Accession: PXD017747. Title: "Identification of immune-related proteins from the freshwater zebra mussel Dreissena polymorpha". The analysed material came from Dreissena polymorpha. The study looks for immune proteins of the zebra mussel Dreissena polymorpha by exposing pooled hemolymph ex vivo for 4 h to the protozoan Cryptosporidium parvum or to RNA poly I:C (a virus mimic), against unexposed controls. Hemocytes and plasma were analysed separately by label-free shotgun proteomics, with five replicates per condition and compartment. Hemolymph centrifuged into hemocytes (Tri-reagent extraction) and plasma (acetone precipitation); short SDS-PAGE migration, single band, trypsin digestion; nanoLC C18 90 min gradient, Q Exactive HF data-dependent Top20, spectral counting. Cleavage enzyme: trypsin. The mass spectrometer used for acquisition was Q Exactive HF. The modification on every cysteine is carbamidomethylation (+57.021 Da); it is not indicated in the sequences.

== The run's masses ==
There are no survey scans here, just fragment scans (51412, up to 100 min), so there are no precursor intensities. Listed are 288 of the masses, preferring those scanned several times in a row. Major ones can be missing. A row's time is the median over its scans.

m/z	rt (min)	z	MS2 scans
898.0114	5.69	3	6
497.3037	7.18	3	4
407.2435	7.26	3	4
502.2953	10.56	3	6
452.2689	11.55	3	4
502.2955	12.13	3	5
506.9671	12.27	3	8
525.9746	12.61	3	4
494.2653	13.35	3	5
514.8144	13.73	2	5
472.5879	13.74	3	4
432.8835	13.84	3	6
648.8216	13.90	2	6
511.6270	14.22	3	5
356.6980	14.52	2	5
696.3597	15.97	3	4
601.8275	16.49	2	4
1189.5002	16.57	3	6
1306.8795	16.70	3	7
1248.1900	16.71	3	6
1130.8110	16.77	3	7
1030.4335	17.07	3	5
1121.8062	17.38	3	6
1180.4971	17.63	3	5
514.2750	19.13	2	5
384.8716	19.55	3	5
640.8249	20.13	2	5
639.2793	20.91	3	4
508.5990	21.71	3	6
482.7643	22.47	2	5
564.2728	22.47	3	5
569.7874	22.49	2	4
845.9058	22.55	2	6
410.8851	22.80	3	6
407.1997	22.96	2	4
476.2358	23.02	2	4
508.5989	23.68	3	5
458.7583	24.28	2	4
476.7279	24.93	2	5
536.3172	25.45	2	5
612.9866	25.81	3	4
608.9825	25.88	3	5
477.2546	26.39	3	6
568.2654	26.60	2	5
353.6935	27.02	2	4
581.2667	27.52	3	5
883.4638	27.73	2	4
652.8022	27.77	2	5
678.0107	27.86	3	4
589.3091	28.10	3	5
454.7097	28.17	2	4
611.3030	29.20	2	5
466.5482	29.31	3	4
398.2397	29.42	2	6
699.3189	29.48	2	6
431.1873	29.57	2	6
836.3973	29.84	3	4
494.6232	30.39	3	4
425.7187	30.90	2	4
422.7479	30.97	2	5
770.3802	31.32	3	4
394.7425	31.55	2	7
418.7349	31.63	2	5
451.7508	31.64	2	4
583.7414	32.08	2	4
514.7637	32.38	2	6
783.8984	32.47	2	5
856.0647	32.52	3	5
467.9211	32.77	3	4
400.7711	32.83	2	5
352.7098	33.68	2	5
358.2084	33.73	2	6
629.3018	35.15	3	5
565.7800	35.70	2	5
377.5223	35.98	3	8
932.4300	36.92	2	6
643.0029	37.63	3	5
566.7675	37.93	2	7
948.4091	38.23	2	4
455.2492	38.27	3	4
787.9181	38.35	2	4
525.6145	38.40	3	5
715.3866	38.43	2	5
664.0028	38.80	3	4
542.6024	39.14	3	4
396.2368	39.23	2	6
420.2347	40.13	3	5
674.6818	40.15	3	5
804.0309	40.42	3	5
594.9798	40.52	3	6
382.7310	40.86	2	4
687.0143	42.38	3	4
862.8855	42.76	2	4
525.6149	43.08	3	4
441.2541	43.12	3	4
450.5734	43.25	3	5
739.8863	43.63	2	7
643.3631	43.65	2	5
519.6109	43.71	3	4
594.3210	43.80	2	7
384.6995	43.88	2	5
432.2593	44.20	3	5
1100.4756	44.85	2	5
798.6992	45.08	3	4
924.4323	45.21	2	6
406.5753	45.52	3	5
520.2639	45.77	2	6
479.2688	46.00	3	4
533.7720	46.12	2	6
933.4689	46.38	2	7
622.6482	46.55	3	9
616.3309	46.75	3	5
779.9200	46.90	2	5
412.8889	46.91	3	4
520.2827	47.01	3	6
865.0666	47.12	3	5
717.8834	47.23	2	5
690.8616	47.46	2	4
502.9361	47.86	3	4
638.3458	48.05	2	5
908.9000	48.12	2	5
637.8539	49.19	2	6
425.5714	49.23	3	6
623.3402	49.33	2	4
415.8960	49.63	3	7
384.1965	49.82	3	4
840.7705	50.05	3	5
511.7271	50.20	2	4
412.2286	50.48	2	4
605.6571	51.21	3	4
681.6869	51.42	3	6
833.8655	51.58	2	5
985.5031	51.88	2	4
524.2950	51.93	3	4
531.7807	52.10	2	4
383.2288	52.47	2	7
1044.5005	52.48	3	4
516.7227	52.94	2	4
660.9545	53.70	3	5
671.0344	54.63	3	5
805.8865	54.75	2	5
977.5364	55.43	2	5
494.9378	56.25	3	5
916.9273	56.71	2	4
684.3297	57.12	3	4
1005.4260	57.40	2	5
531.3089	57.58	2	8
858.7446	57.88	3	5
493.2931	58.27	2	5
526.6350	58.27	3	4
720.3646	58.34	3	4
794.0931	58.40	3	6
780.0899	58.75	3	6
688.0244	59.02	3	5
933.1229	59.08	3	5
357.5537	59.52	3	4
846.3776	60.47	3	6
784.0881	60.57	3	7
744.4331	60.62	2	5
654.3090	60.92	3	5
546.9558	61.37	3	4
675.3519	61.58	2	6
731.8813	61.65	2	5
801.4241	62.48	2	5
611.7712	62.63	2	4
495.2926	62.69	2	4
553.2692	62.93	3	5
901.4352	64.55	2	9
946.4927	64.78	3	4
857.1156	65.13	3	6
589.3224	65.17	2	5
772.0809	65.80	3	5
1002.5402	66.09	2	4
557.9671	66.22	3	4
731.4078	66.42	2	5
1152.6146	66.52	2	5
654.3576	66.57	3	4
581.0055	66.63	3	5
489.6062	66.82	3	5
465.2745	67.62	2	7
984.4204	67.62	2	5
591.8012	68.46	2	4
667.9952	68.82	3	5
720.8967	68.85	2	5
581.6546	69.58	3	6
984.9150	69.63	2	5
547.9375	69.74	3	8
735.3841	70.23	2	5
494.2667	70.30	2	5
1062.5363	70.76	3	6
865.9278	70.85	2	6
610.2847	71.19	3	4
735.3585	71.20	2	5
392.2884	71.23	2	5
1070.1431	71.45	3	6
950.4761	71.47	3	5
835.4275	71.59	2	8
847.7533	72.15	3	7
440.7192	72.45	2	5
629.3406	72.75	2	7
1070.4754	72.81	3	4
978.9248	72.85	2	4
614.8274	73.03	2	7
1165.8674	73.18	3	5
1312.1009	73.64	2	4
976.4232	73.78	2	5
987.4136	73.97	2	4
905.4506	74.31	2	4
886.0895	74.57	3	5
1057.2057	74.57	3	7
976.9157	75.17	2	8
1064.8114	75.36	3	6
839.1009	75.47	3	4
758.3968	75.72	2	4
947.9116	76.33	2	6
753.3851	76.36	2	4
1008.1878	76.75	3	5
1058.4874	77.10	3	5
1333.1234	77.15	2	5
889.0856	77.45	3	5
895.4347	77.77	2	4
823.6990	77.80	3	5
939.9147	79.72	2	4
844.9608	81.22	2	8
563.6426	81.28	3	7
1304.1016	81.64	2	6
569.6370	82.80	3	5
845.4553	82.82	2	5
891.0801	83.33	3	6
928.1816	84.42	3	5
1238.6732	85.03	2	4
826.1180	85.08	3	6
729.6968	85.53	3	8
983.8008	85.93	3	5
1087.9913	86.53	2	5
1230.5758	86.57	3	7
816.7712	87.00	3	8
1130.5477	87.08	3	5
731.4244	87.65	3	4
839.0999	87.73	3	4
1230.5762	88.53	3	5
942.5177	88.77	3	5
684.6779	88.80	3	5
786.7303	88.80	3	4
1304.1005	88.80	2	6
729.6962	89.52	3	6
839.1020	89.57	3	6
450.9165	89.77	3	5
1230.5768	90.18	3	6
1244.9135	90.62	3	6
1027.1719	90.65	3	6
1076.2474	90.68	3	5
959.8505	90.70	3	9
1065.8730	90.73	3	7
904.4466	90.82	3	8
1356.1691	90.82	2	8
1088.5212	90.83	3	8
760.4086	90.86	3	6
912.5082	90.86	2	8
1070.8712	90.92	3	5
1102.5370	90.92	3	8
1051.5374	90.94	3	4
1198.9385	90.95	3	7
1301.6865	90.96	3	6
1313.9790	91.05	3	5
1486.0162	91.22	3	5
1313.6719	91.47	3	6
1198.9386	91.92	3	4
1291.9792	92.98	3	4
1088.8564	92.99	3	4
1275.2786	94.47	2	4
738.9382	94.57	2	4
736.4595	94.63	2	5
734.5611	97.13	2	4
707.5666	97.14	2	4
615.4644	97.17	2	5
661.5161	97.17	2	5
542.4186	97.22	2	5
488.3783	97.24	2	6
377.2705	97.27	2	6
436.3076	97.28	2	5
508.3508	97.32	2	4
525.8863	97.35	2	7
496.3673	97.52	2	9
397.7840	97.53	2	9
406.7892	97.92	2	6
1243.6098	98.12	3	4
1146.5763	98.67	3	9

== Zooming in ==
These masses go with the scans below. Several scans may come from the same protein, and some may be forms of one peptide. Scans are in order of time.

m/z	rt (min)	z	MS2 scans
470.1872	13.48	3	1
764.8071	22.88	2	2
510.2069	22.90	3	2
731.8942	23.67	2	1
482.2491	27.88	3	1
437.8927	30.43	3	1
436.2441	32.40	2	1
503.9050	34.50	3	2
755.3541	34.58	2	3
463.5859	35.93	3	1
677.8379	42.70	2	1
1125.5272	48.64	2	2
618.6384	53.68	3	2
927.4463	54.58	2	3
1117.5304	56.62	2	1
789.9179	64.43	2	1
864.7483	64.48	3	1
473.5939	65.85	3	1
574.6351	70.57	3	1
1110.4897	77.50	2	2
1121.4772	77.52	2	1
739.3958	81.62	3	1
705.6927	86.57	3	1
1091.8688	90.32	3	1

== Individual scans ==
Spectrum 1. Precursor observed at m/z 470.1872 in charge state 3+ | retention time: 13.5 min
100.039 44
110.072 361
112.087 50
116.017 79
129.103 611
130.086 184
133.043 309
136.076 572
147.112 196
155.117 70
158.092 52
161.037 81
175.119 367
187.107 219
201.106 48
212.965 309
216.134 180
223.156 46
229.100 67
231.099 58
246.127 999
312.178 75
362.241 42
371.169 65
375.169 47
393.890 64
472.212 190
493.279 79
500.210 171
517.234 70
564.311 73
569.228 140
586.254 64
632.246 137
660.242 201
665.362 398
Candidates: {"[Acetyl]-GDRECYNCHR": 0.99}
Source protein: CCHC-type domain-containing protein (DPMN_000110, A0A9D4RP81)
Identified fragments: 175.12 is y1+, 312.18 is y2+, 472.21 is y3+, 586.25 is y4+, 100.04 is b1+, 371.17 is b3+, 500.21 is b4+, 660.24 is b5+, 158.09 is y1-NH3+, 569.23 is y4-NH3+, 632.25 is a5+, 110.07 is H immonium, 112.09 is R-NH3 immonium, 133.04 is C(cam) immonium, 136.08 is Y immonium

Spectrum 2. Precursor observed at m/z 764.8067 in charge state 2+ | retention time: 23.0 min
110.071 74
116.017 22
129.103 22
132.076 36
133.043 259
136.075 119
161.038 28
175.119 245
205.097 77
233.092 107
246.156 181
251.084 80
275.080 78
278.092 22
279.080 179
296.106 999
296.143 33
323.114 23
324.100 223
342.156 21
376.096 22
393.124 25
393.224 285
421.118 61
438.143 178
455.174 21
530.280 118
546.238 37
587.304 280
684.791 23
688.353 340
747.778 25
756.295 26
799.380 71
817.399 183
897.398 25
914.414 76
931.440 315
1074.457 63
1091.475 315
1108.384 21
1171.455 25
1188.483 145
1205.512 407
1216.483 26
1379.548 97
Candidates: {"CYNCNETGHFAR": 0.99}
Source protein: a variant or close relative of CCHC-type domain-containing protein (DPMN_000110, A0A9D4RP81)
Identified fragments: 175.12 is y1+, 246.16 is y2+, 393.22 is y3+, 530.28 is y4+, 587.30 is y5+, 688.35 is y6+, 817.40 is y7+, 931.44 is y8+, 1091.48 is y9+, 546.24 is y9++, 1205.51 is y10+, 684.79 is y11++, 324.10 is b2+, 438.14 is b3+, 799.38 is y7-H2O+, 914.41 is y8-NH3+, 1188.48 is y10-NH3+, 421.12 is b3-NH3+, 133.04 is a1+, 296.11 is a2+, 756.30 is p-NH3++, 275.08 is NC internal, 342.16 is GHF internal, 110.07 is H immonium, 136.08 is Y immonium

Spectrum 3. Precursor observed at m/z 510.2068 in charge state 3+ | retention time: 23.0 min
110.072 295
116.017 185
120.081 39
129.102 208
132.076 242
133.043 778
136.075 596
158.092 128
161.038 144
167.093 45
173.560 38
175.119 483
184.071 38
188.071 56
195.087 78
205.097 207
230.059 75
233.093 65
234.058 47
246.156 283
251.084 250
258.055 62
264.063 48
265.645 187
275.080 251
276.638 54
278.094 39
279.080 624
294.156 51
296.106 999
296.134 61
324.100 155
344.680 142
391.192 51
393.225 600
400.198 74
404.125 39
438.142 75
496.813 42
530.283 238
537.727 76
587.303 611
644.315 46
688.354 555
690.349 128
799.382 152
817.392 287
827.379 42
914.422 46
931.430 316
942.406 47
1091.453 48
The same neutral mass as scan 2, in a different charge state and at about the same time. Recurring here: scan 2's y2+, y3+, y4+, y5+, y6+, y7+, y8+ and y9+.
Candidates: {"CYNCNETGHFAR": 0.99}
Source protein: a variant or close relative of CCHC-type domain-containing protein (DPMN_000110, A0A9D4RP81)
Identified fragments: 175.12 is y1+, 246.16 is y2+, 393.23 is y3+, 530.28 is y4+, 265.65 is y4++, 587.30 is y5+, 294.16 is y5++, 688.35 is y6+, 344.68 is y6++, 817.39 is y7+, 931.43 is y8+, 1091.45 is y9+, 324.10 is b2+, 438.14 is b3+, 158.09 is y1-NH3+, 799.38 is y7-H2O+, 400.20 is y7-H2O++, 914.42 is y8-NH3+, 537.73 is y9-NH3++, 133.04 is a1+, 296.11 is a2+, 167.09 is GH-CO internal, 195.09 is GH internal, 275.08 is NC internal, 296.13 is TGH internal, 404.13 is CNE internal, 110.07 is H immonium, 120.08 is F immonium, 136.08 is Y immonium

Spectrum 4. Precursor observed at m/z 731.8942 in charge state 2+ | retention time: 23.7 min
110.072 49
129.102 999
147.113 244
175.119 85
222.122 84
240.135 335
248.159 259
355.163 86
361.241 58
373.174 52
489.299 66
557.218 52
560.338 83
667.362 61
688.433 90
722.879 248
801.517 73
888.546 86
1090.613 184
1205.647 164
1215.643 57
Candidates: {"EKDSDSLKAQLTK": 0.99}
Source protein: 14-3-3 domain-containing protein (DPMN_189858, A0A9D4IB75)
Identified fragments: 147.11 is y1+, 248.16 is y2+, 361.24 is y3+, 489.30 is y4+, 560.34 is y5+, 688.43 is y6+, 801.52 is y7+, 888.55 is y8+, 1090.61 is y10+, 1205.65 is y11+, 667.36 is y12++, 373.17 is b3+, 1215.64 is b11+, 129.10 is y1-H2O+, 240.14 is b2-H2O+, 355.16 is b3-H2O+, 557.22 is b5-H2O+, 722.88 is p-H2O++

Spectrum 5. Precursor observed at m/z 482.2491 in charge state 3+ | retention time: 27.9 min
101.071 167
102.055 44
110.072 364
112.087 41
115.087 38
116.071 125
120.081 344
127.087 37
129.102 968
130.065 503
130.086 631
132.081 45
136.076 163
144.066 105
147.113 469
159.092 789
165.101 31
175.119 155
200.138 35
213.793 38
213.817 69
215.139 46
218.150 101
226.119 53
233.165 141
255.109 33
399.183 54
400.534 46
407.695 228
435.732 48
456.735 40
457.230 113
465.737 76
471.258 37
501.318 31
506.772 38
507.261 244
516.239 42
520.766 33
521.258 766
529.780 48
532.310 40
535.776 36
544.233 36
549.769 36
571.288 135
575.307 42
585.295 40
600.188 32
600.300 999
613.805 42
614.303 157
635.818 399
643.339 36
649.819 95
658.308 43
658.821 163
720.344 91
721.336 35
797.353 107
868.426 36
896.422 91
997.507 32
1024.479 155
Candidates: {"[Acetyl]-TDRENRVQWAK": 0.90}
Source protein: 14-3-3 domain-containing protein (DPMN_189858, A0A9D4IB75)
Identified fragments: 147.11 is y1+, 218.15 is y2+, 144.07 is b1+, 544.23 is b4+, 407.70 is b6++, 457.23 is b7++, 521.26 is b8++, 614.30 is b9++, 649.82 is b10++, 129.10 is y1-H2O+, 130.09 is y1-NH3+, 200.14 is y2-H2O+, 506.77 is y8-H2O++, 507.26 is y8-NH3++, 797.35 is b6-NH3+, 399.18 is b6-NH3++, 896.42 is b7-NH3+, 1024.48 is b8-NH3+, 116.07 is a1+, 516.24 is a4+, 101.07 is Q immonium, 102.06 is E immonium, 112.09 is R-NH3 immonium, 159.09 is W immonium

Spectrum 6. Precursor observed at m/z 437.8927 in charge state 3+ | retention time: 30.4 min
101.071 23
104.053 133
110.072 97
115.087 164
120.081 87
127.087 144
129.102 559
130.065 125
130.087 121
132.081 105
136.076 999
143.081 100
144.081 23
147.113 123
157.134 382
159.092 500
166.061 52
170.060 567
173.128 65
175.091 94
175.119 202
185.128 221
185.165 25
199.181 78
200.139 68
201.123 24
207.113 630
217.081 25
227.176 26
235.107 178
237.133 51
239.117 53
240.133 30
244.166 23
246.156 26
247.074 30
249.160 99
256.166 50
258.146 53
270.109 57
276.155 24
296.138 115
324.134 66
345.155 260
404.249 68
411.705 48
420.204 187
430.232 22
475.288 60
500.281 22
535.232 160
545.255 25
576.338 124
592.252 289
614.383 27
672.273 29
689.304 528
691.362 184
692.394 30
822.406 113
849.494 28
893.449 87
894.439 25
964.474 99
Candidates: {"AYIAAMDTAKEK": 0.99}
Source protein: 14-3-3 domain-containing protein (DPMN_189858, A0A9D4IB75)
Identified fragments: 147.11 is y1+, 276.16 is y2+, 404.25 is y3+, 475.29 is y4+, 576.34 is y5+, 691.36 is y6+, 822.41 is y7+, 411.71 is y7++, 893.45 is y8+, 964.47 is y9+, 235.11 is b2+, 129.10 is y1-H2O+, 130.09 is y1-NH3+, 258.15 is y2-H2O+, 207.11 is a2+, 256.17 is IAA internal, 430.23 is TAKE internal, 104.05 is M immonium, 136.08 is Y immonium

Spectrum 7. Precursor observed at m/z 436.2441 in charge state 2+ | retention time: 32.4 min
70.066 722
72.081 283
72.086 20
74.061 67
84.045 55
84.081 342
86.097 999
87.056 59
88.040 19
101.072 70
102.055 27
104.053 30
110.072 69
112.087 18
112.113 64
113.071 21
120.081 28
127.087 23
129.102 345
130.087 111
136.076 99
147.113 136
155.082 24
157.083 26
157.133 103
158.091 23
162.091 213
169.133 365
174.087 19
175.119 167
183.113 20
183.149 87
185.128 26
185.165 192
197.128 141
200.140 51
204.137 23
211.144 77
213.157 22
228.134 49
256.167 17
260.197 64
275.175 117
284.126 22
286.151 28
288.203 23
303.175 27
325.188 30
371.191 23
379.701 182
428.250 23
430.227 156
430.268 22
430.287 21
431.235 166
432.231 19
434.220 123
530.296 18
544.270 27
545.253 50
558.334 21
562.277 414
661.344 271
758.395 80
Candidates: {"LPVQMQR": 0.99}
Source protein: Band 7 domain-containing protein (DPMN_145224, A0A9D4IYL5)
Identified fragments: 175.12 is y1+, 303.18 is y2+, 434.22 is y3+, 562.28 is y4+, 661.34 is y5+, 758.40 is y6+, 379.70 is y6++, 211.14 is b2+, 158.09 is y1-NH3+, 286.15 is y2-NH3+, 545.25 is y4-NH3+, 371.19 is y6-NH3++, 183.15 is a2+, 169.13 is PV-CO internal, 197.13 is PV internal, 200.14 is VQ-CO internal, 228.13 is VQ internal, 325.19 is PVQ internal, 70.07 is P immonium, 72.08 is V immonium, 84.05 is Q-NH3 immonium, 86.10 is L/I immonium, 101.07 is Q immonium, 104.05 is M immonium, 112.09 is R-NH3 immonium

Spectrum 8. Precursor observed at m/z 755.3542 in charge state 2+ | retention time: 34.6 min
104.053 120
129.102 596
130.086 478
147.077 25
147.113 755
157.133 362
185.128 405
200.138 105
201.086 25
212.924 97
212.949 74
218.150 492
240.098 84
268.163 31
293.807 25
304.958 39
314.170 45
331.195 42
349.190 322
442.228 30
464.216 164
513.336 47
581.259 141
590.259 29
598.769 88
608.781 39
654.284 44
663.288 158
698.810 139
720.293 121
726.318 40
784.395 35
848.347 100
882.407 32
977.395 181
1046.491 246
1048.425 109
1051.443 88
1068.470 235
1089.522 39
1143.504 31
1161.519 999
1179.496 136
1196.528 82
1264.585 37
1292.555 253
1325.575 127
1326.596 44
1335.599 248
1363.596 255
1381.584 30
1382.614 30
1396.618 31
Candidates: {"LAEQGERFDDMAK": 0.99}
Source protein: 14-3-3 domain-containing protein (DPMN_189858, A0A9D4IB75)
Identified fragments: 147.11 is y1+, 218.15 is y2+, 349.19 is y3+, 464.22 is y4+, 726.32 is y6+, 882.41 is y7+, 1068.47 is y9+, 1196.53 is y10+, 598.77 is y10++, 1325.58 is y11+, 663.29 is y11++, 1396.62 is y12+, 698.81 is y12++, 185.13 is b2+, 314.17 is b3+, 442.23 is b4+, 784.40 is b7+, 1046.49 is b9+, 1161.52 is b10+, 581.26 is b10++, 1292.56 is b11+, 1363.60 is b12+, 129.10 is y1-H2O+, 130.09 is y1-NH3+, 200.14 is y2-H2O+, 1051.44 is y9-NH3+, 1179.50 is y10-NH3+, 590.26 is y10-NH3++, 654.28 is y11-H2O++, 1143.50 is b10-H2O+, 157.13 is a2+, 1335.60 is a12+, 201.09 is AE internal, 104.05 is M immonium

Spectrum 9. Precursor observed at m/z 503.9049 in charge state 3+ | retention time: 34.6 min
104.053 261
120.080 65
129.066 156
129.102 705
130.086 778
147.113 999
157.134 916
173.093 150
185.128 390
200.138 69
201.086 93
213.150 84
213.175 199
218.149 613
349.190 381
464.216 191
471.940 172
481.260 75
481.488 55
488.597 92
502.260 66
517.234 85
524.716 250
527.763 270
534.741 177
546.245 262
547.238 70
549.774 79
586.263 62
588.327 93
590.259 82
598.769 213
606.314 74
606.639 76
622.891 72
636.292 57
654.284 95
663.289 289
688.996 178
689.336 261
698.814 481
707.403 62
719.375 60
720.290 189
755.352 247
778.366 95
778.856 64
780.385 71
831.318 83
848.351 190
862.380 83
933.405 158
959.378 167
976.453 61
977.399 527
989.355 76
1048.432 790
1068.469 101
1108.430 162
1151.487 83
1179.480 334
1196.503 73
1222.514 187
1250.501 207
Same neutral mass as scan 8, at another charge and at about the same time. Shared peaks include scan 8's y1+, y2+, y3+, y4+, y9+, y10++, y11++ and y12++.
Candidates: {"LAEQGERFDDMAK": 0.99}
Source protein: 14-3-3 domain-containing protein (DPMN_189858, A0A9D4IB75)
Identified fragments: 147.11 is y1+, 218.15 is y2+, 349.19 is y3+, 464.22 is y4+, 1068.47 is y9+, 534.74 is y9++, 598.77 is y10++, 663.29 is y11++, 698.81 is y12++, 185.13 is b2+, 129.10 is y1-H2O+, 130.09 is y1-NH3+, 200.14 is y2-H2O+, 590.26 is y10-NH3++, 654.28 is y11-H2O++, 157.13 is a2+, 755.35 is p++, 173.09 is AE-CO internal, 201.09 is AE internal, 104.05 is M immonium, 120.08 is F immonium

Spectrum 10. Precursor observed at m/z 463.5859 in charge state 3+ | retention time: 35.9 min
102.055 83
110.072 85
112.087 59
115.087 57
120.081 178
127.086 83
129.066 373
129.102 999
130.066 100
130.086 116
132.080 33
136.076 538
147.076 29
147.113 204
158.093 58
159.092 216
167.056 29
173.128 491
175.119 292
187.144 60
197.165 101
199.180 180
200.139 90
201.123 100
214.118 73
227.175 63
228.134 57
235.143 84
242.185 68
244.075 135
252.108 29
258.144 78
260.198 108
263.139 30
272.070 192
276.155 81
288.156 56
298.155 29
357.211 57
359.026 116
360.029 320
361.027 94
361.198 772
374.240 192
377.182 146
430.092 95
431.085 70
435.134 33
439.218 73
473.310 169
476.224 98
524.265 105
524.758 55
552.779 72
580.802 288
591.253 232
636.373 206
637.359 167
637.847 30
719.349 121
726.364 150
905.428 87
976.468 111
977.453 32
Candidates: unknown

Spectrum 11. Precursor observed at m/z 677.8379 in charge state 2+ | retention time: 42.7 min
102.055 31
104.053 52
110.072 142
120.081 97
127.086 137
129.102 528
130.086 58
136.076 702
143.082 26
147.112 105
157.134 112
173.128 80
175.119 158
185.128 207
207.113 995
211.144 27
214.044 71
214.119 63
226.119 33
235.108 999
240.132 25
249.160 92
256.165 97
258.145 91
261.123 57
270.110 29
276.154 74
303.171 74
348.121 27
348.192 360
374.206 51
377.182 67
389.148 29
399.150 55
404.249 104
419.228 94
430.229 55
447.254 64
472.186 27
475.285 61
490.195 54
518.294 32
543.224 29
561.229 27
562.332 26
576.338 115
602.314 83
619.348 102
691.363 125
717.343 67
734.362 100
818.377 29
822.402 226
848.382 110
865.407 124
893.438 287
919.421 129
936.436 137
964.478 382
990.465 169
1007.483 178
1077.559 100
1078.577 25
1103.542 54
Relative to scan 6, the neutral mass is about 43.00 Da heavier. Shared peaks include scan 6's b2+, y1+ and y2+. Shifted by that mass: that scan's y3+ to 447.25, y4+ to 518.29, y5+ to 619.35, y6+ to 734.36, y7+ to 865.41.
Candidates: {"AYIAAMDTAK[Carbamyl]EK": 0.85}
Source protein: 14-3-3 domain-containing protein (DPMN_189858, A0A9D4IB75)
Identified fragments: 147.11 is y1+, 276.15 is y2+, 447.25 is y3+, 518.29 is y4+, 619.35 is y5+, 734.36 is y6+, 865.41 is y7+, 936.44 is y8+, 1007.48 is y9+, 235.11 is b2+, 348.19 is b3+, 419.23 is b4+, 129.10 is y1-H2O+, 130.09 is y1-NH3+, 258.15 is y2-H2O+, 430.23 is y3-NH3+, 602.31 is y5-NH3+, 717.34 is y6-NH3+, 848.38 is y7-NH3+, 919.42 is y8-NH3+, 990.47 is y9-NH3+, 1103.54 is y10-NH3+, 207.11 is a2+, 143.08 is AA internal, 157.13 is IA-CO internal, 185.13 is IA internal, 256.17 is IAA internal, 348.12 is MDT internal, 389.15 is AAMD internal, 102.06 is E immonium, 104.05 is M immonium, 136.08 is Y immonium

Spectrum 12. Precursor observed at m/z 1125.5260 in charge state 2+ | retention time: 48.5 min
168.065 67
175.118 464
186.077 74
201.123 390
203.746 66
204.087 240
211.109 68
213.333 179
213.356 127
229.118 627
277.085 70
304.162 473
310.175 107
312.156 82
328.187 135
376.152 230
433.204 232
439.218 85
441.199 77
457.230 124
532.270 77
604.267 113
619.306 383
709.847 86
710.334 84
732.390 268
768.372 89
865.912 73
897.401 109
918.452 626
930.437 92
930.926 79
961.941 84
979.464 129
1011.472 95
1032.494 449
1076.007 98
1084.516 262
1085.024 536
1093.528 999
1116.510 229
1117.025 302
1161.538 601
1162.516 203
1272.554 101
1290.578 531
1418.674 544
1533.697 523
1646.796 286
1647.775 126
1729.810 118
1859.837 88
Candidates: {"EVVEM[Oxidation]LDKEENGELSVEER": 0.99}
Source protein: 14-3-3 domain-containing protein (DPMN_189858, A0A9D4IB75)
Identified fragments: 175.12 is y1+, 304.16 is y2+, 433.20 is y3+, 532.27 is y4+, 619.31 is y5+, 732.39 is y6+, 918.45 is y8+, 1032.49 is y9+, 1161.54 is y10+, 1290.58 is y11+, 1418.67 is y12+, 709.85 is y12++, 1533.70 is y13+, 1646.80 is y14+, 897.40 is y15++, 961.94 is y16++, 1011.47 is y17++, 229.12 is b2+, 328.19 is b3+, 457.23 is b4+, 604.27 is b5+, 1272.55 is y11-H2O+, 979.46 is y17-CH4SO++, 211.11 is b2-H2O+, 310.18 is b3-H2O+, 439.22 is b4-H2O+, 201.12 is a2+, 1093.53 is p-CH4SO++, 1116.51 is p-H2O++, 1117.03 is p-NH3++, 277.09 is EM[Oxidation] internal, 376.15 is VEM[Oxidation] internal

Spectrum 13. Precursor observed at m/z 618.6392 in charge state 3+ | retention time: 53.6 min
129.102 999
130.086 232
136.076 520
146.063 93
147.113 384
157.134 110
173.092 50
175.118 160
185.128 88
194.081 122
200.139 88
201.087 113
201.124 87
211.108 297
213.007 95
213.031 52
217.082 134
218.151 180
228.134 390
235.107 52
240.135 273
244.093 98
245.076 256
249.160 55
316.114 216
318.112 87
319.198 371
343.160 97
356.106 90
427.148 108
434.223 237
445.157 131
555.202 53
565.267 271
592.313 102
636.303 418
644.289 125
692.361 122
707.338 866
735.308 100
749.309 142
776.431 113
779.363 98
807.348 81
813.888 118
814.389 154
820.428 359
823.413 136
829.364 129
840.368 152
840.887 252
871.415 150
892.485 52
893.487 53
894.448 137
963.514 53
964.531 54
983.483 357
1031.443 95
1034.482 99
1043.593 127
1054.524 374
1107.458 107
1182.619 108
Candidates: {"VQDEAEKAYIAAMDTAK": 0.99}
Source protein: 14-3-3 domain-containing protein (DPMN_189858, A0A9D4IB75)
Identified fragments: 147.11 is y1+, 218.15 is y2+, 319.20 is y3+, 434.22 is y4+, 565.27 is y5+, 636.30 is y6+, 707.34 is y7+, 820.43 is y8+, 983.48 is y9+, 1054.52 is y10+, 1182.62 is y11+, 813.89 is y15++, 228.13 is b2+, 343.16 is b3+, 871.42 is b8+, 1034.48 is b9+, 129.10 is y1-H2O+, 130.09 is y1-NH3+, 201.12 is y2-NH3+, 211.11 is b2-NH3+, 200.14 is a2+, 157.13 is IA-CO internal, 173.09 is TA internal, 185.13 is IA internal, 201.09 is EA internal, 217.08 is DT internal, 235.11 is AY internal, 244.09 is QD internal, 245.08 is DE internal, 316.11 is DEA internal, 318.11 is AMD internal, 445.16 is DEAE internal, 136.08 is Y immonium, 814.39 is y15++ isotope

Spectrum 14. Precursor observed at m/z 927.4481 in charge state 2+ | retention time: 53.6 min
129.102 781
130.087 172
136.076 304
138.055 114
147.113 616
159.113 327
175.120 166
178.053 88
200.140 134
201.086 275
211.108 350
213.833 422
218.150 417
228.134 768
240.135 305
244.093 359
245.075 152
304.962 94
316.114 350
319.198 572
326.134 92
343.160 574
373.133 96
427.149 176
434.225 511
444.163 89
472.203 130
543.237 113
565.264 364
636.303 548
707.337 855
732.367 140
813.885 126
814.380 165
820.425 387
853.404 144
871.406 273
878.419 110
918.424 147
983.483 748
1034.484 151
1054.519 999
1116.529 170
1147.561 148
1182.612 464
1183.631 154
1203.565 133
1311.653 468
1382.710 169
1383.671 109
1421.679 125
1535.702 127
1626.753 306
The same neutral mass as scan 13, at another charge and at about the same time. The peaks in common include that scan's y5+, y6+, y7+, y8+, y9+, y10+, y11+ and y15++.
Candidates: {"VQDEAEKAYIAAMDTAK": 0.99}
Source protein: 14-3-3 domain-containing protein (DPMN_189858, A0A9D4IB75)
Identified fragments: 147.11 is y1+, 218.15 is y2+, 319.20 is y3+, 434.23 is y4+, 565.26 is y5+, 636.30 is y6+, 707.34 is y7+, 820.43 is y8+, 983.48 is y9+, 1054.52 is y10+, 1182.61 is y11+, 1311.65 is y12+, 1382.71 is y13+, 1626.75 is y15+, 813.89 is y15++, 228.13 is b2+, 343.16 is b3+, 472.20 is b4+, 543.24 is b5+, 871.41 is b8+, 1034.48 is b9+, 1147.56 is b10+, 1535.70 is b14+, 129.10 is y1-H2O+, 130.09 is y1-NH3+, 211.11 is b2-NH3+, 326.13 is b3-NH3+, 853.40 is b8-H2O+, 200.14 is a2+, 201.09 is EA internal, 244.09 is QD internal, 245.08 is DE internal, 316.11 is DEA internal, 373.13 is QDE internal, 136.08 is Y immonium, 814.38 is y15++ isotope

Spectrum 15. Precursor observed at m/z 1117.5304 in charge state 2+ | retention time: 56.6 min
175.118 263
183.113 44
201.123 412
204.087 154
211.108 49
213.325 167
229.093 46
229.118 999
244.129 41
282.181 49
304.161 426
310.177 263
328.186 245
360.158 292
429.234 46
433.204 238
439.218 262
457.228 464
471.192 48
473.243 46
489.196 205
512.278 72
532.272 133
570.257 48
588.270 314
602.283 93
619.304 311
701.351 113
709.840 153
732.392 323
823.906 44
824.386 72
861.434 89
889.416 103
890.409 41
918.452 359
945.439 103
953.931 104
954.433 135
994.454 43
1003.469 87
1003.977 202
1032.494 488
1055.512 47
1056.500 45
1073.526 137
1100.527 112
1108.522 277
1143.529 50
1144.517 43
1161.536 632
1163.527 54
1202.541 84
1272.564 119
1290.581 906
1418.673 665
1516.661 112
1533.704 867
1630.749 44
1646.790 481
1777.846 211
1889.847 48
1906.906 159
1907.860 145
Compared with scan 12, the neutral mass is about 15.99 Da lighter. The peaks in common include scan 12's y8+, y9+, y10+, y11+, y12+, y12++, y13+ and y14+. Shifted by that mass, divided by the ion's charge: scan 12's b5+ to 588.27, y15++ to 889.42, y16++ to 953.93, y17++ to 1003.47.
Candidates: {"EVVEMLDKEENGELSVEER": 0.99}
Source protein: 14-3-3 domain-containing protein (DPMN_189858, A0A9D4IB75)
Identified fragments: 175.12 is y1+, 304.16 is y2+, 433.20 is y3+, 532.27 is y4+, 619.30 is y5+, 732.39 is y6+, 861.43 is y7+, 918.45 is y8+, 1032.49 is y9+, 1161.54 is y10+, 1290.58 is y11+, 1418.67 is y12+, 709.84 is y12++, 1533.70 is y13+, 1646.79 is y14+, 889.42 is y15++, 953.93 is y16++, 1003.47 is y17++, 229.12 is b2+, 328.19 is b3+, 457.23 is b4+, 588.27 is b5+, 701.35 is b6+, 1073.53 is b9+, 602.28 is y5-NH3+, 1143.53 is y10-H2O+, 1144.52 is y10-NH3+, 1272.56 is y11-H2O+, 1516.66 is y13-NH3+, 1889.85 is y16-NH3+, 211.11 is b2-H2O+, 310.18 is b3-H2O+, 439.22 is b4-H2O+, 570.26 is b5-H2O+, 1055.51 is b9-H2O+, 1056.50 is b9-NH3+, 201.12 is a2+, 429.23 is a4+, 1108.52 is p-H2O++, 244.13 is DK internal, 360.16 is VEM internal, 473.24 is VEML internal, 954.43 is y16++ isotope, 1003.98 is y17++ isotope

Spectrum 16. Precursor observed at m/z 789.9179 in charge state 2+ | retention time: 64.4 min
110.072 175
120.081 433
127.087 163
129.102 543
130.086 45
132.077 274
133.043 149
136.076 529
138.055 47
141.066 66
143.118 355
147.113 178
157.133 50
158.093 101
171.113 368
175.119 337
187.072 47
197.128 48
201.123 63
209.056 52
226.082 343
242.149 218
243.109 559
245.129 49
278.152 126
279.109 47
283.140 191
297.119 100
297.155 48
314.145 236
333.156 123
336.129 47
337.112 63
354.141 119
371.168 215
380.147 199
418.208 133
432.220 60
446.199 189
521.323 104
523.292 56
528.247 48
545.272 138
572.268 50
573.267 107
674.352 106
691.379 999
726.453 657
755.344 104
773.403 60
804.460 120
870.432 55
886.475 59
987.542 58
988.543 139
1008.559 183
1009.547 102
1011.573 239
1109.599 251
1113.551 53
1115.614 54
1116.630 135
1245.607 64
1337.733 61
Candidates: {"NQAGVTGFIPANYVK": 0.99}
Source protein: Tyrosine-protein kinase (DPMN_113413, A0A9D4QRJ1)
Identified fragments: 147.11 is y1+, 523.29 is y4+, 691.38 is y6+, 804.46 is y7+, 1008.56 is y9+, 1109.60 is y10+, 243.11 is b2+, 314.15 is b3+, 371.17 is b4+, 129.10 is y1-H2O+, 130.09 is y1-NH3+, 674.35 is y6-NH3+, 226.08 is b2-NH3+, 297.12 is b3-NH3+, 354.14 is b4-NH3+, 201.12 is VT internal, 283.14 is PAN internal, 545.27 is PANYV internal, 120.08 is F immonium, 136.08 is Y immonium

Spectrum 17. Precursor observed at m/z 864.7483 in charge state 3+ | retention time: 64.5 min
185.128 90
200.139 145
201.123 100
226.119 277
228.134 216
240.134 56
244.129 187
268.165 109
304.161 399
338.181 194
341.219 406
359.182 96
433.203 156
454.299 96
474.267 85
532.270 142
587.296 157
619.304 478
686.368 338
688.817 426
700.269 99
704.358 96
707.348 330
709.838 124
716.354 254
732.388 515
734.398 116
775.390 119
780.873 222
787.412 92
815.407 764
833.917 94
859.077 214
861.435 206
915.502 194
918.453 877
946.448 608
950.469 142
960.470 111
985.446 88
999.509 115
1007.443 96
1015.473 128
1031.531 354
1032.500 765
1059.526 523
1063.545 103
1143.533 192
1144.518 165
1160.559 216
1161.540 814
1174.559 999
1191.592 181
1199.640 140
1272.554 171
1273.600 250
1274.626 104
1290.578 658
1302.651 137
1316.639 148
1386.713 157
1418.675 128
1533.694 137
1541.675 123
Against scan 15, the neutral mass is about 358.18 Da heavier. The peaks in common include that scan's y7+, y8+, y9+, y10+, y11+, y12+, y12++ and y13+. Shifted by that mass: that scan's b2+ to 587.30 (b5+ here), b3+ to 686.37 (b6+ here), b4+ to 815.41 (b7+ here), b5+ to 946.45 (b8+ here), b6+ to 1059.53 (b9+ here).
Candidates: {"AMREVVEMLDKEENGELSVEER": 0.99}
Source protein: 14-3-3 domain-containing protein (DPMN_189858, A0A9D4IB75)
Identified fragments: 304.16 is y2+, 433.20 is y3+, 532.27 is y4+, 619.30 is y5+, 732.39 is y6+, 861.44 is y7+, 918.45 is y8+, 1032.50 is y9+, 1161.54 is y10+, 1290.58 is y11+, 1418.68 is y12+, 709.84 is y12++, 1533.69 is y13+, 359.18 is b3+, 587.30 is b5+, 686.37 is b6+, 815.41 is b7+, 946.45 is b8+, 1059.53 is b9+, 1174.56 is b10+, 1302.65 is b11+, 716.35 is b12++, 780.87 is b13++, 1015.47 is y9-NH3+, 1143.53 is y10-H2O+, 1144.52 is y10-NH3+, 1272.55 is y11-H2O+, 707.35 is b12-H2O++, 787.41 is a7+, 1031.53 is a9+, 859.08 is p-NH3+++, 201.12 is LS internal, 244.13 is DK internal

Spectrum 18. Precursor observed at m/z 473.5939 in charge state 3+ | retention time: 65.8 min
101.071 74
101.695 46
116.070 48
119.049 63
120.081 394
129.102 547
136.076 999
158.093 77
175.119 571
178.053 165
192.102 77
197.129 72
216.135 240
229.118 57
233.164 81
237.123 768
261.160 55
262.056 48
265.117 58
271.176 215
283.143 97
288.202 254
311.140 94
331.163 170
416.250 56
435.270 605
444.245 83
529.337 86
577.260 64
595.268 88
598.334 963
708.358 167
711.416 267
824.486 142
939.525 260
Candidates: {"TYSKDILYFIR": 0.99}
Source protein: Glycosyl hydrolase family 13 catalytic domain-containing protein (DPMN_099351, A0A9D4R7K3)
Identified fragments: 175.12 is y1+, 288.20 is y2+, 435.27 is y3+, 598.33 is y4+, 711.42 is y5+, 939.53 is y7+, 265.12 is b2+, 595.27 is b5+, 708.36 is b6+, 158.09 is y1-NH3+, 271.18 is y2-NH3+, 577.26 is b5-H2O+, 237.12 is a2+, 216.14 is SK internal, 229.12 is DI internal, 233.16 is FI-CO internal, 261.16 is FI internal, 283.14 is YF-CO internal, 311.14 is YF internal, 331.16 is SKD internal, 444.25 is SKDI internal, 120.08 is F immonium, 136.08 is Y immonium

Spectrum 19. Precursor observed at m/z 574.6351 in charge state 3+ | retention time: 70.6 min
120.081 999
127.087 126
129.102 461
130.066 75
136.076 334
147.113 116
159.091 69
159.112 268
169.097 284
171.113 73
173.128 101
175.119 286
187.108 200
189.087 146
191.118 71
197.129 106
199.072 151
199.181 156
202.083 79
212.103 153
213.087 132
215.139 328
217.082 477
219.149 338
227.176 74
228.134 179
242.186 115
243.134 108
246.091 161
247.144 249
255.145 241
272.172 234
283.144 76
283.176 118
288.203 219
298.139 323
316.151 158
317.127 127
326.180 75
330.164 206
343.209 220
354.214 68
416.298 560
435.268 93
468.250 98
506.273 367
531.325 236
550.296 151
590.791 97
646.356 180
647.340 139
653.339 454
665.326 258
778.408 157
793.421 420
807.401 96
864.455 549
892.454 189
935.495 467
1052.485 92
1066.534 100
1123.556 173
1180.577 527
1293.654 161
Candidates: {"VSEILGGMAAFDDLRK": 0.99}
Source protein: Glycosyl hydrolase family 13 catalytic domain-containing protein (DPMN_099351, A0A9D4R7K3)
Identified fragments: 147.11 is y1+, 416.30 is y3+, 531.33 is y4+, 646.36 is y5+, 793.42 is y6+, 864.46 is y7+, 935.50 is y8+, 468.25 is y8++, 1066.53 is y9+, 1123.56 is y10+, 1180.58 is y11+, 590.79 is y11++, 1293.65 is y12+, 647.34 is y12++, 187.11 is b2+, 316.15 is b3+, 129.10 is y1-H2O+, 169.10 is b2-H2O+, 298.14 is b3-H2O+, 159.11 is a2+, 171.11 is LG internal, 189.09 is SE-CO internal, 199.07 is SE-H2O internal, 199.18 is IL-CO internal, 215.14 is EI-CO internal, 217.08 is SE internal, 227.18 is IL internal, 228.13 is LGG internal, 243.13 is EI internal, 246.09 is GGM internal, 317.13 is GGMA internal, 330.16 is SEI internal, 120.08 is F immonium

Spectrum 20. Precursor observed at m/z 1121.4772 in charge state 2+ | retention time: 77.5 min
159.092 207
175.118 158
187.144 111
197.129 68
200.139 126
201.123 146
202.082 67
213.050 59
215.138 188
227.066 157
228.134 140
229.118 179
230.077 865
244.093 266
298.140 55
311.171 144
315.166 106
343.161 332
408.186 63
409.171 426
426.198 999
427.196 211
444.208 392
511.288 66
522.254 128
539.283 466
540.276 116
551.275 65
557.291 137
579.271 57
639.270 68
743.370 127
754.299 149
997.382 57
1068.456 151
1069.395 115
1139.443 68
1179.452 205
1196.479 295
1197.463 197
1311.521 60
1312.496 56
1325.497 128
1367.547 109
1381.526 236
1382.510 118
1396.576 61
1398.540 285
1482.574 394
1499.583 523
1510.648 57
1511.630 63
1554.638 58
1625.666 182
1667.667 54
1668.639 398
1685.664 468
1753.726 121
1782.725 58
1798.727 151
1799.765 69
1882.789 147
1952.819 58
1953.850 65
Candidates: {"DNLTLWTSDAQQDDQQVEN, carrying a sodium ion in place of a proton (+21.982 Da) at an undetermined site": 0.90}
Source protein: 14-3-3 domain-containing protein (DPMN_189858, A0A9D4IB75)
Identified fragments: 639.27 is y5+, 754.30 is y6+, 997.38 is y8+, 1196.48 is y10+, 1398.54 is y12+, 1499.58 is y13+, 1685.66 is y14+, 230.08 is b2+, 343.16 is b3+, 444.21 is b4+, 557.29 is b5+, 743.37 is b6+, 1179.45 is y10-NH3+, 1667.67 is y14-H2O+, 1668.64 is y14-NH3+, 213.05 is b2-NH3+, 426.20 is b4-H2O+, 539.28 is b5-H2O+, 202.08 is a2+, 315.17 is a3+, 187.14 is LT-CO internal, 197.13 is LT-H2O internal, 200.14 is NL-CO internal, 215.14 is LT internal, 228.13 is NL internal, 244.09 is QD internal, 159.09 is W immonium

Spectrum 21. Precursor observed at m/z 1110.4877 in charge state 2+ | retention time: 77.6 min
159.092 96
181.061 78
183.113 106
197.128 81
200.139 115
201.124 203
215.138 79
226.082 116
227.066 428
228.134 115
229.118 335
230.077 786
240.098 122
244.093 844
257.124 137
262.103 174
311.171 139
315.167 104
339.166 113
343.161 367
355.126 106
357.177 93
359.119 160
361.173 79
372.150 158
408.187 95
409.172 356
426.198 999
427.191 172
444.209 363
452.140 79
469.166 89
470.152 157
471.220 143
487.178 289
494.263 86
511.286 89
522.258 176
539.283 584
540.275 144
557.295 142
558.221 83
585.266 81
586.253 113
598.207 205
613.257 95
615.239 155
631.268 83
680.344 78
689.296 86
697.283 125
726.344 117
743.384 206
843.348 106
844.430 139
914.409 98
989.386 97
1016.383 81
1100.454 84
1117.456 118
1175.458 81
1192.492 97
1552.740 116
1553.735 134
Against scan 20, the neutral mass is about 21.98 Da lighter. The peaks in common include that scan's b2+, b3+, b4+, b5+ and b6+.
Candidates: {"DNLTLWTSDAQQDDQQVEN": 0.90}
Source protein: 14-3-3 domain-containing protein (DPMN_189858, A0A9D4IB75)
Identified fragments: 262.10 is y2+, 361.17 is y3+, 230.08 is b2+, 343.16 is b3+, 444.21 is b4+, 557.30 is b5+, 743.38 is b6+, 844.43 is b7+, 244.09 is y2-H2O+, 471.22 is y4-H2O+, 426.20 is b4-H2O+, 427.19 is b4-NH3+, 539.28 is b5-H2O+, 540.28 is b5-NH3+, 726.34 is b6-NH3+, 315.17 is a3+, 197.13 is LT-H2O internal, 200.14 is NL-CO internal, 201.12 is VE-CO internal, 215.14 is LT internal, 228.13 is NL internal, 229.12 is VE internal, 257.12 is QQ internal, 339.17 is QVE-H2O internal, 357.18 is QVE internal, 359.12 is QDD internal, 372.15 is QQD internal, 487.18 is QQDD internal, 159.09 is W immonium

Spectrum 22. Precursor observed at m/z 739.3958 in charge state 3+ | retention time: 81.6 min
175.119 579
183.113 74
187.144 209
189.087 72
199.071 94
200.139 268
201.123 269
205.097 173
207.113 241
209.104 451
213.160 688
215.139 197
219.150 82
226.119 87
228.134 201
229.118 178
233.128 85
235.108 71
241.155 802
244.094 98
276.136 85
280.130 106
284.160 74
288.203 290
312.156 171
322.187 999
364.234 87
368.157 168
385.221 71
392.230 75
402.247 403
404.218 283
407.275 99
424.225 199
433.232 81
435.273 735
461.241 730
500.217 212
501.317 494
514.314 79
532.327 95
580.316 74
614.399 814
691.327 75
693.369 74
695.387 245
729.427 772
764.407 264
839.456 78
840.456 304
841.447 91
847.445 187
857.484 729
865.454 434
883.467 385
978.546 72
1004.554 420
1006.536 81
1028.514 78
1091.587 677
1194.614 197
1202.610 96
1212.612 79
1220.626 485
Candidates: {"AHLLPYSTLESFQDLVNLR": 0.99}
Source protein: Glycosyl hydrolase family 13 catalytic domain-containing protein (DPMN_099351, A0A9D4R7K3)
Identified fragments: 175.12 is y1+, 288.20 is y2+, 402.25 is y3+, 501.32 is y4+, 614.40 is y5+, 729.43 is y6+, 857.48 is y7+, 1004.55 is y8+, 1091.59 is y9+, 1220.63 is y10+, 209.10 is b2+, 322.19 is b3+, 435.27 is b4+, 532.33 is b5+, 695.39 is b6+, 883.47 is b8+, 385.22 is y3-NH3+, 840.46 is y7-NH3+, 1202.61 is y10-H2O+, 514.31 is b5-H2O+, 764.41 is b7-H2O+, 865.45 is b8-H2O+, 433.23 is b8-H2O++, 978.55 is b9-H2O+, 1194.61 is b11-H2O+, 407.28 is a4+, 187.14 is TL-CO internal, 189.09 is ST internal, 200.14 is NL-CO internal, 201.12 is DL-CO internal, 207.11 is SF-CO internal, 213.16 is LV internal, 215.14 is TL internal, 228.13 is NL internal, 229.12 is DL internal, 235.11 is SF internal, 244.09 is QD internal, 276.14 is FQ internal, 364.23 is HLL internal, 461.24 is LPYS internal, 691.33 is PYSTLE internal

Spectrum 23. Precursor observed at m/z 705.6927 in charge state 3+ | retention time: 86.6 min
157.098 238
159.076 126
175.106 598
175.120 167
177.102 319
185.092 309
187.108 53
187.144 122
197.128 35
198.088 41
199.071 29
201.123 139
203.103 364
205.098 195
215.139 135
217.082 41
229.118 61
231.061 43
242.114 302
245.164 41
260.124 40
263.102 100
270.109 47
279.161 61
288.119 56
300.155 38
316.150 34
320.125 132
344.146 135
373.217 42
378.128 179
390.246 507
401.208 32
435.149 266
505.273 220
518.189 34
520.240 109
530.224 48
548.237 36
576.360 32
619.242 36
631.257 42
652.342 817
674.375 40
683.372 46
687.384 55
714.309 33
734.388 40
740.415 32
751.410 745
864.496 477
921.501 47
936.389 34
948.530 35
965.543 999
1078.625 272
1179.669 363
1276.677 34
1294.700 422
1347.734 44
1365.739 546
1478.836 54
Candidates: {"TTGFDDIADTLTLVFDSKR": 0.99}
Source protein: Glycosyl hydrolase family 13 catalytic domain-containing protein (DPMN_099351, A0A9D4R7K3)
Identified fragments: 175.12 is y1+, 390.25 is y3+, 505.27 is y4+, 652.34 is y5+, 751.41 is y6+, 864.50 is y7+, 965.54 is y8+, 1078.63 is y9+, 1179.67 is y10+, 1294.70 is y11+, 1365.74 is y12+, 683.37 is y12++, 203.10 is b2+, 260.12 is b3+, 936.39 is b9+, 373.22 is y3-NH3+, 734.39 is y6-NH3+, 1347.73 is y12-H2O+, 185.09 is b2-H2O+, 242.11 is b3-H2O+, 619.24 is b6-H2O+, 175.11 is a2+, 159.08 is TG internal, 177.10 is GF-CO internal, 187.14 is TL-CO internal, 197.13 is TL-H2O internal, 199.07 is DT-H2O internal, 201.12 is DI-CO internal, 205.10 is GF internal, 215.14 is TL internal, 217.08 is DT internal, 229.12 is DI internal, 231.06 is DD internal, 263.10 is FD internal, 270.11 is ADT-H2O internal, 288.12 is ADT internal, 300.16 is DIA internal, 320.13 is GFD internal, 344.15 is DDI internal, 378.13 is FDD internal, 435.15 is GFDD internal

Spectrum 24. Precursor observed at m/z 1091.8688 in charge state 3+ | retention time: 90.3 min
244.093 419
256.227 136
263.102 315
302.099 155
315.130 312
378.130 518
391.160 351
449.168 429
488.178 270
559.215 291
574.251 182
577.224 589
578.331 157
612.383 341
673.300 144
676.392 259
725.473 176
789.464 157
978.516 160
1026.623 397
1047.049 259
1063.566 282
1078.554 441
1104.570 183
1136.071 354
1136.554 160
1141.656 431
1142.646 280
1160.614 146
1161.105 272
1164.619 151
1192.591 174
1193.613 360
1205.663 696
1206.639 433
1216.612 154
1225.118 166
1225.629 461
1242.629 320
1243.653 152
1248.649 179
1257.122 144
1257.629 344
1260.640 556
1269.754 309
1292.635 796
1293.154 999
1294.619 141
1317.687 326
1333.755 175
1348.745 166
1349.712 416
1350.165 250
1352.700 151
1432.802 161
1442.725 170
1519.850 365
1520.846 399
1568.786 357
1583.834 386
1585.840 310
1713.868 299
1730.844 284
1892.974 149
Candidates: {"GAFDDAIAELDSLDQESYKDSTLIM[Oxidation]QLLR": 0.90}
Source protein: 14-3-3 domain-containing protein (DPMN_189858, A0A9D4IB75)
Identified fragments: 676.39 is y5+, 789.46 is y6+, 1205.66 is y10+, 1333.76 is y11+, 1583.83 is y13+, 1078.55 is y18++, 1136.07 is y19++, 1192.59 is y20++, 1257.12 is y21++, 1292.64 is y22++, 391.16 is b4+, 577.22 is b6+, 612.38 is y5-CH4SO+, 1026.62 is y9-CH4SO+, 1141.66 is y10-CH4SO+, 1269.75 is y11-CH4SO+, 1519.85 is y13-CH4SO+, 1225.12 is y21-CH4SO++, 1260.64 is y22-CH4SO++, 488.18 is b5-H2O+, 559.22 is b6-H2O+, 302.10 is DDA internal, 378.13 is FDD internal, 449.17 is AFDD internal, 1225.63 is y21-CH4SO++ isotope, 1257.63 is y21++ isotope, 1520.85 is y13-CH4SO+ isotope

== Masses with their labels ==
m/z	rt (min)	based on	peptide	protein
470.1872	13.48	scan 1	[Acetyl]-GDRECYNCHR	CCHC-type domain-containing protein (A0A9D4RP81)
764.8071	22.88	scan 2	CYNCNETGHFAR	a variant or close relative of CCHC-type domain-containing protein (A0A9D4RP81)
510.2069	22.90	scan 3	CYNCNETGHFAR	a variant or close relative of CCHC-type domain-containing protein (A0A9D4RP81)
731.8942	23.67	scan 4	EKDSDSLKAQLTK	14-3-3 domain-containing protein (A0A9D4IB75)
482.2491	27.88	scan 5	[Acetyl]-TDRENRVQWAK	14-3-3 domain-containing protein (A0A9D4IB75)
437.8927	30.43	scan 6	AYIAAMDTAKEK	14-3-3 domain-containing protein (A0A9D4IB75)
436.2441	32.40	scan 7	LPVQMQR	Band 7 domain-containing protein (A0A9D4IYL5)
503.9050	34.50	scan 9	LAEQGERFDDMAK	14-3-3 domain-containing protein (A0A9D4IB75)
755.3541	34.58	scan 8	LAEQGERFDDMAK	14-3-3 domain-containing protein (A0A9D4IB75)
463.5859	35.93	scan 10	unknown	-
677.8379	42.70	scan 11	AYIAAMDTAK[Carbamyl]EK	14-3-3 domain-containing protein (A0A9D4IB75)
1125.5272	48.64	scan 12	EVVEM[Oxidation]LDKEENGELSVEER	14-3-3 domain-containing protein (A0A9D4IB75)
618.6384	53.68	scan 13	VQDEAEKAYIAAMDTAK	14-3-3 domain-containing protein (A0A9D4IB75)
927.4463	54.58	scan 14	VQDEAEKAYIAAMDTAK	14-3-3 domain-containing protein (A0A9D4IB75)
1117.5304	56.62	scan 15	EVVEMLDKEENGELSVEER	14-3-3 domain-containing protein (A0A9D4IB75)
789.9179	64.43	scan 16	NQAGVTGFIPANYVK	Tyrosine-protein kinase (A0A9D4QRJ1)
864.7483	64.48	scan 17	AMREVVEMLDKEENGELSVEER	14-3-3 domain-containing protein (A0A9D4IB75)
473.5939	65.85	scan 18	TYSKDILYFIR	Glycosyl hydrolase family 13 catalytic domain-containing protein (A0A9D4R7K3)
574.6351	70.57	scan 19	VSEILGGMAAFDDLRK	Glycosyl hydrolase family 13 catalytic domain-containing protein (A0A9D4R7K3)
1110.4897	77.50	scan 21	DNLTLWTSDAQQDDQQVEN	14-3-3 domain-containing protein (A0A9D4IB75)
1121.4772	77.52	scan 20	DNLTLWTSDAQQDDQQVEN with a sodium ion in place of a proton (+21.982 Da); the site is not settled	14-3-3 domain-containing protein (A0A9D4IB75)
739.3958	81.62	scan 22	AHLLPYSTLESFQDLVNLR	Glycosyl hydrolase family 13 catalytic domain-containing protein (A0A9D4R7K3)
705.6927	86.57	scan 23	TTGFDDIADTLTLVFDSKR	Glycosyl hydrolase family 13 catalytic domain-containing protein (A0A9D4R7K3)
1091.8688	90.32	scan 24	GAFDDAIAELDSLDQESYKDSTLIM[Oxidation]QLLR	14-3-3 domain-containing protein (A0A9D4IB75)

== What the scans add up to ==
- Scans 1, 2 and 3: 2 peptides of CCHC-type domain-containing protein (DPMN_000110, A0A9D4RP81) or of its close relatives.
- Scans 4, 5, 6, 8, 9, 11, 12, 13, 14, 15, 17, 20, 21 and 24: 9 peptides of 14-3-3 domain-containing protein (DPMN_189858, A0A9D4IB75). These scans cover residues 2-47, 75-87, 148-166 and 201-248 of its 248 residues.
- Scans 18, 19, 22 and 23: 4 peptides of Glycosyl hydrolase family 13 catalytic domain-containing protein (DPMN_099351, A0A9D4R7K3). These scans cover residues 181-196, 519-537, 551-561 and 579-597 of its 624 residues.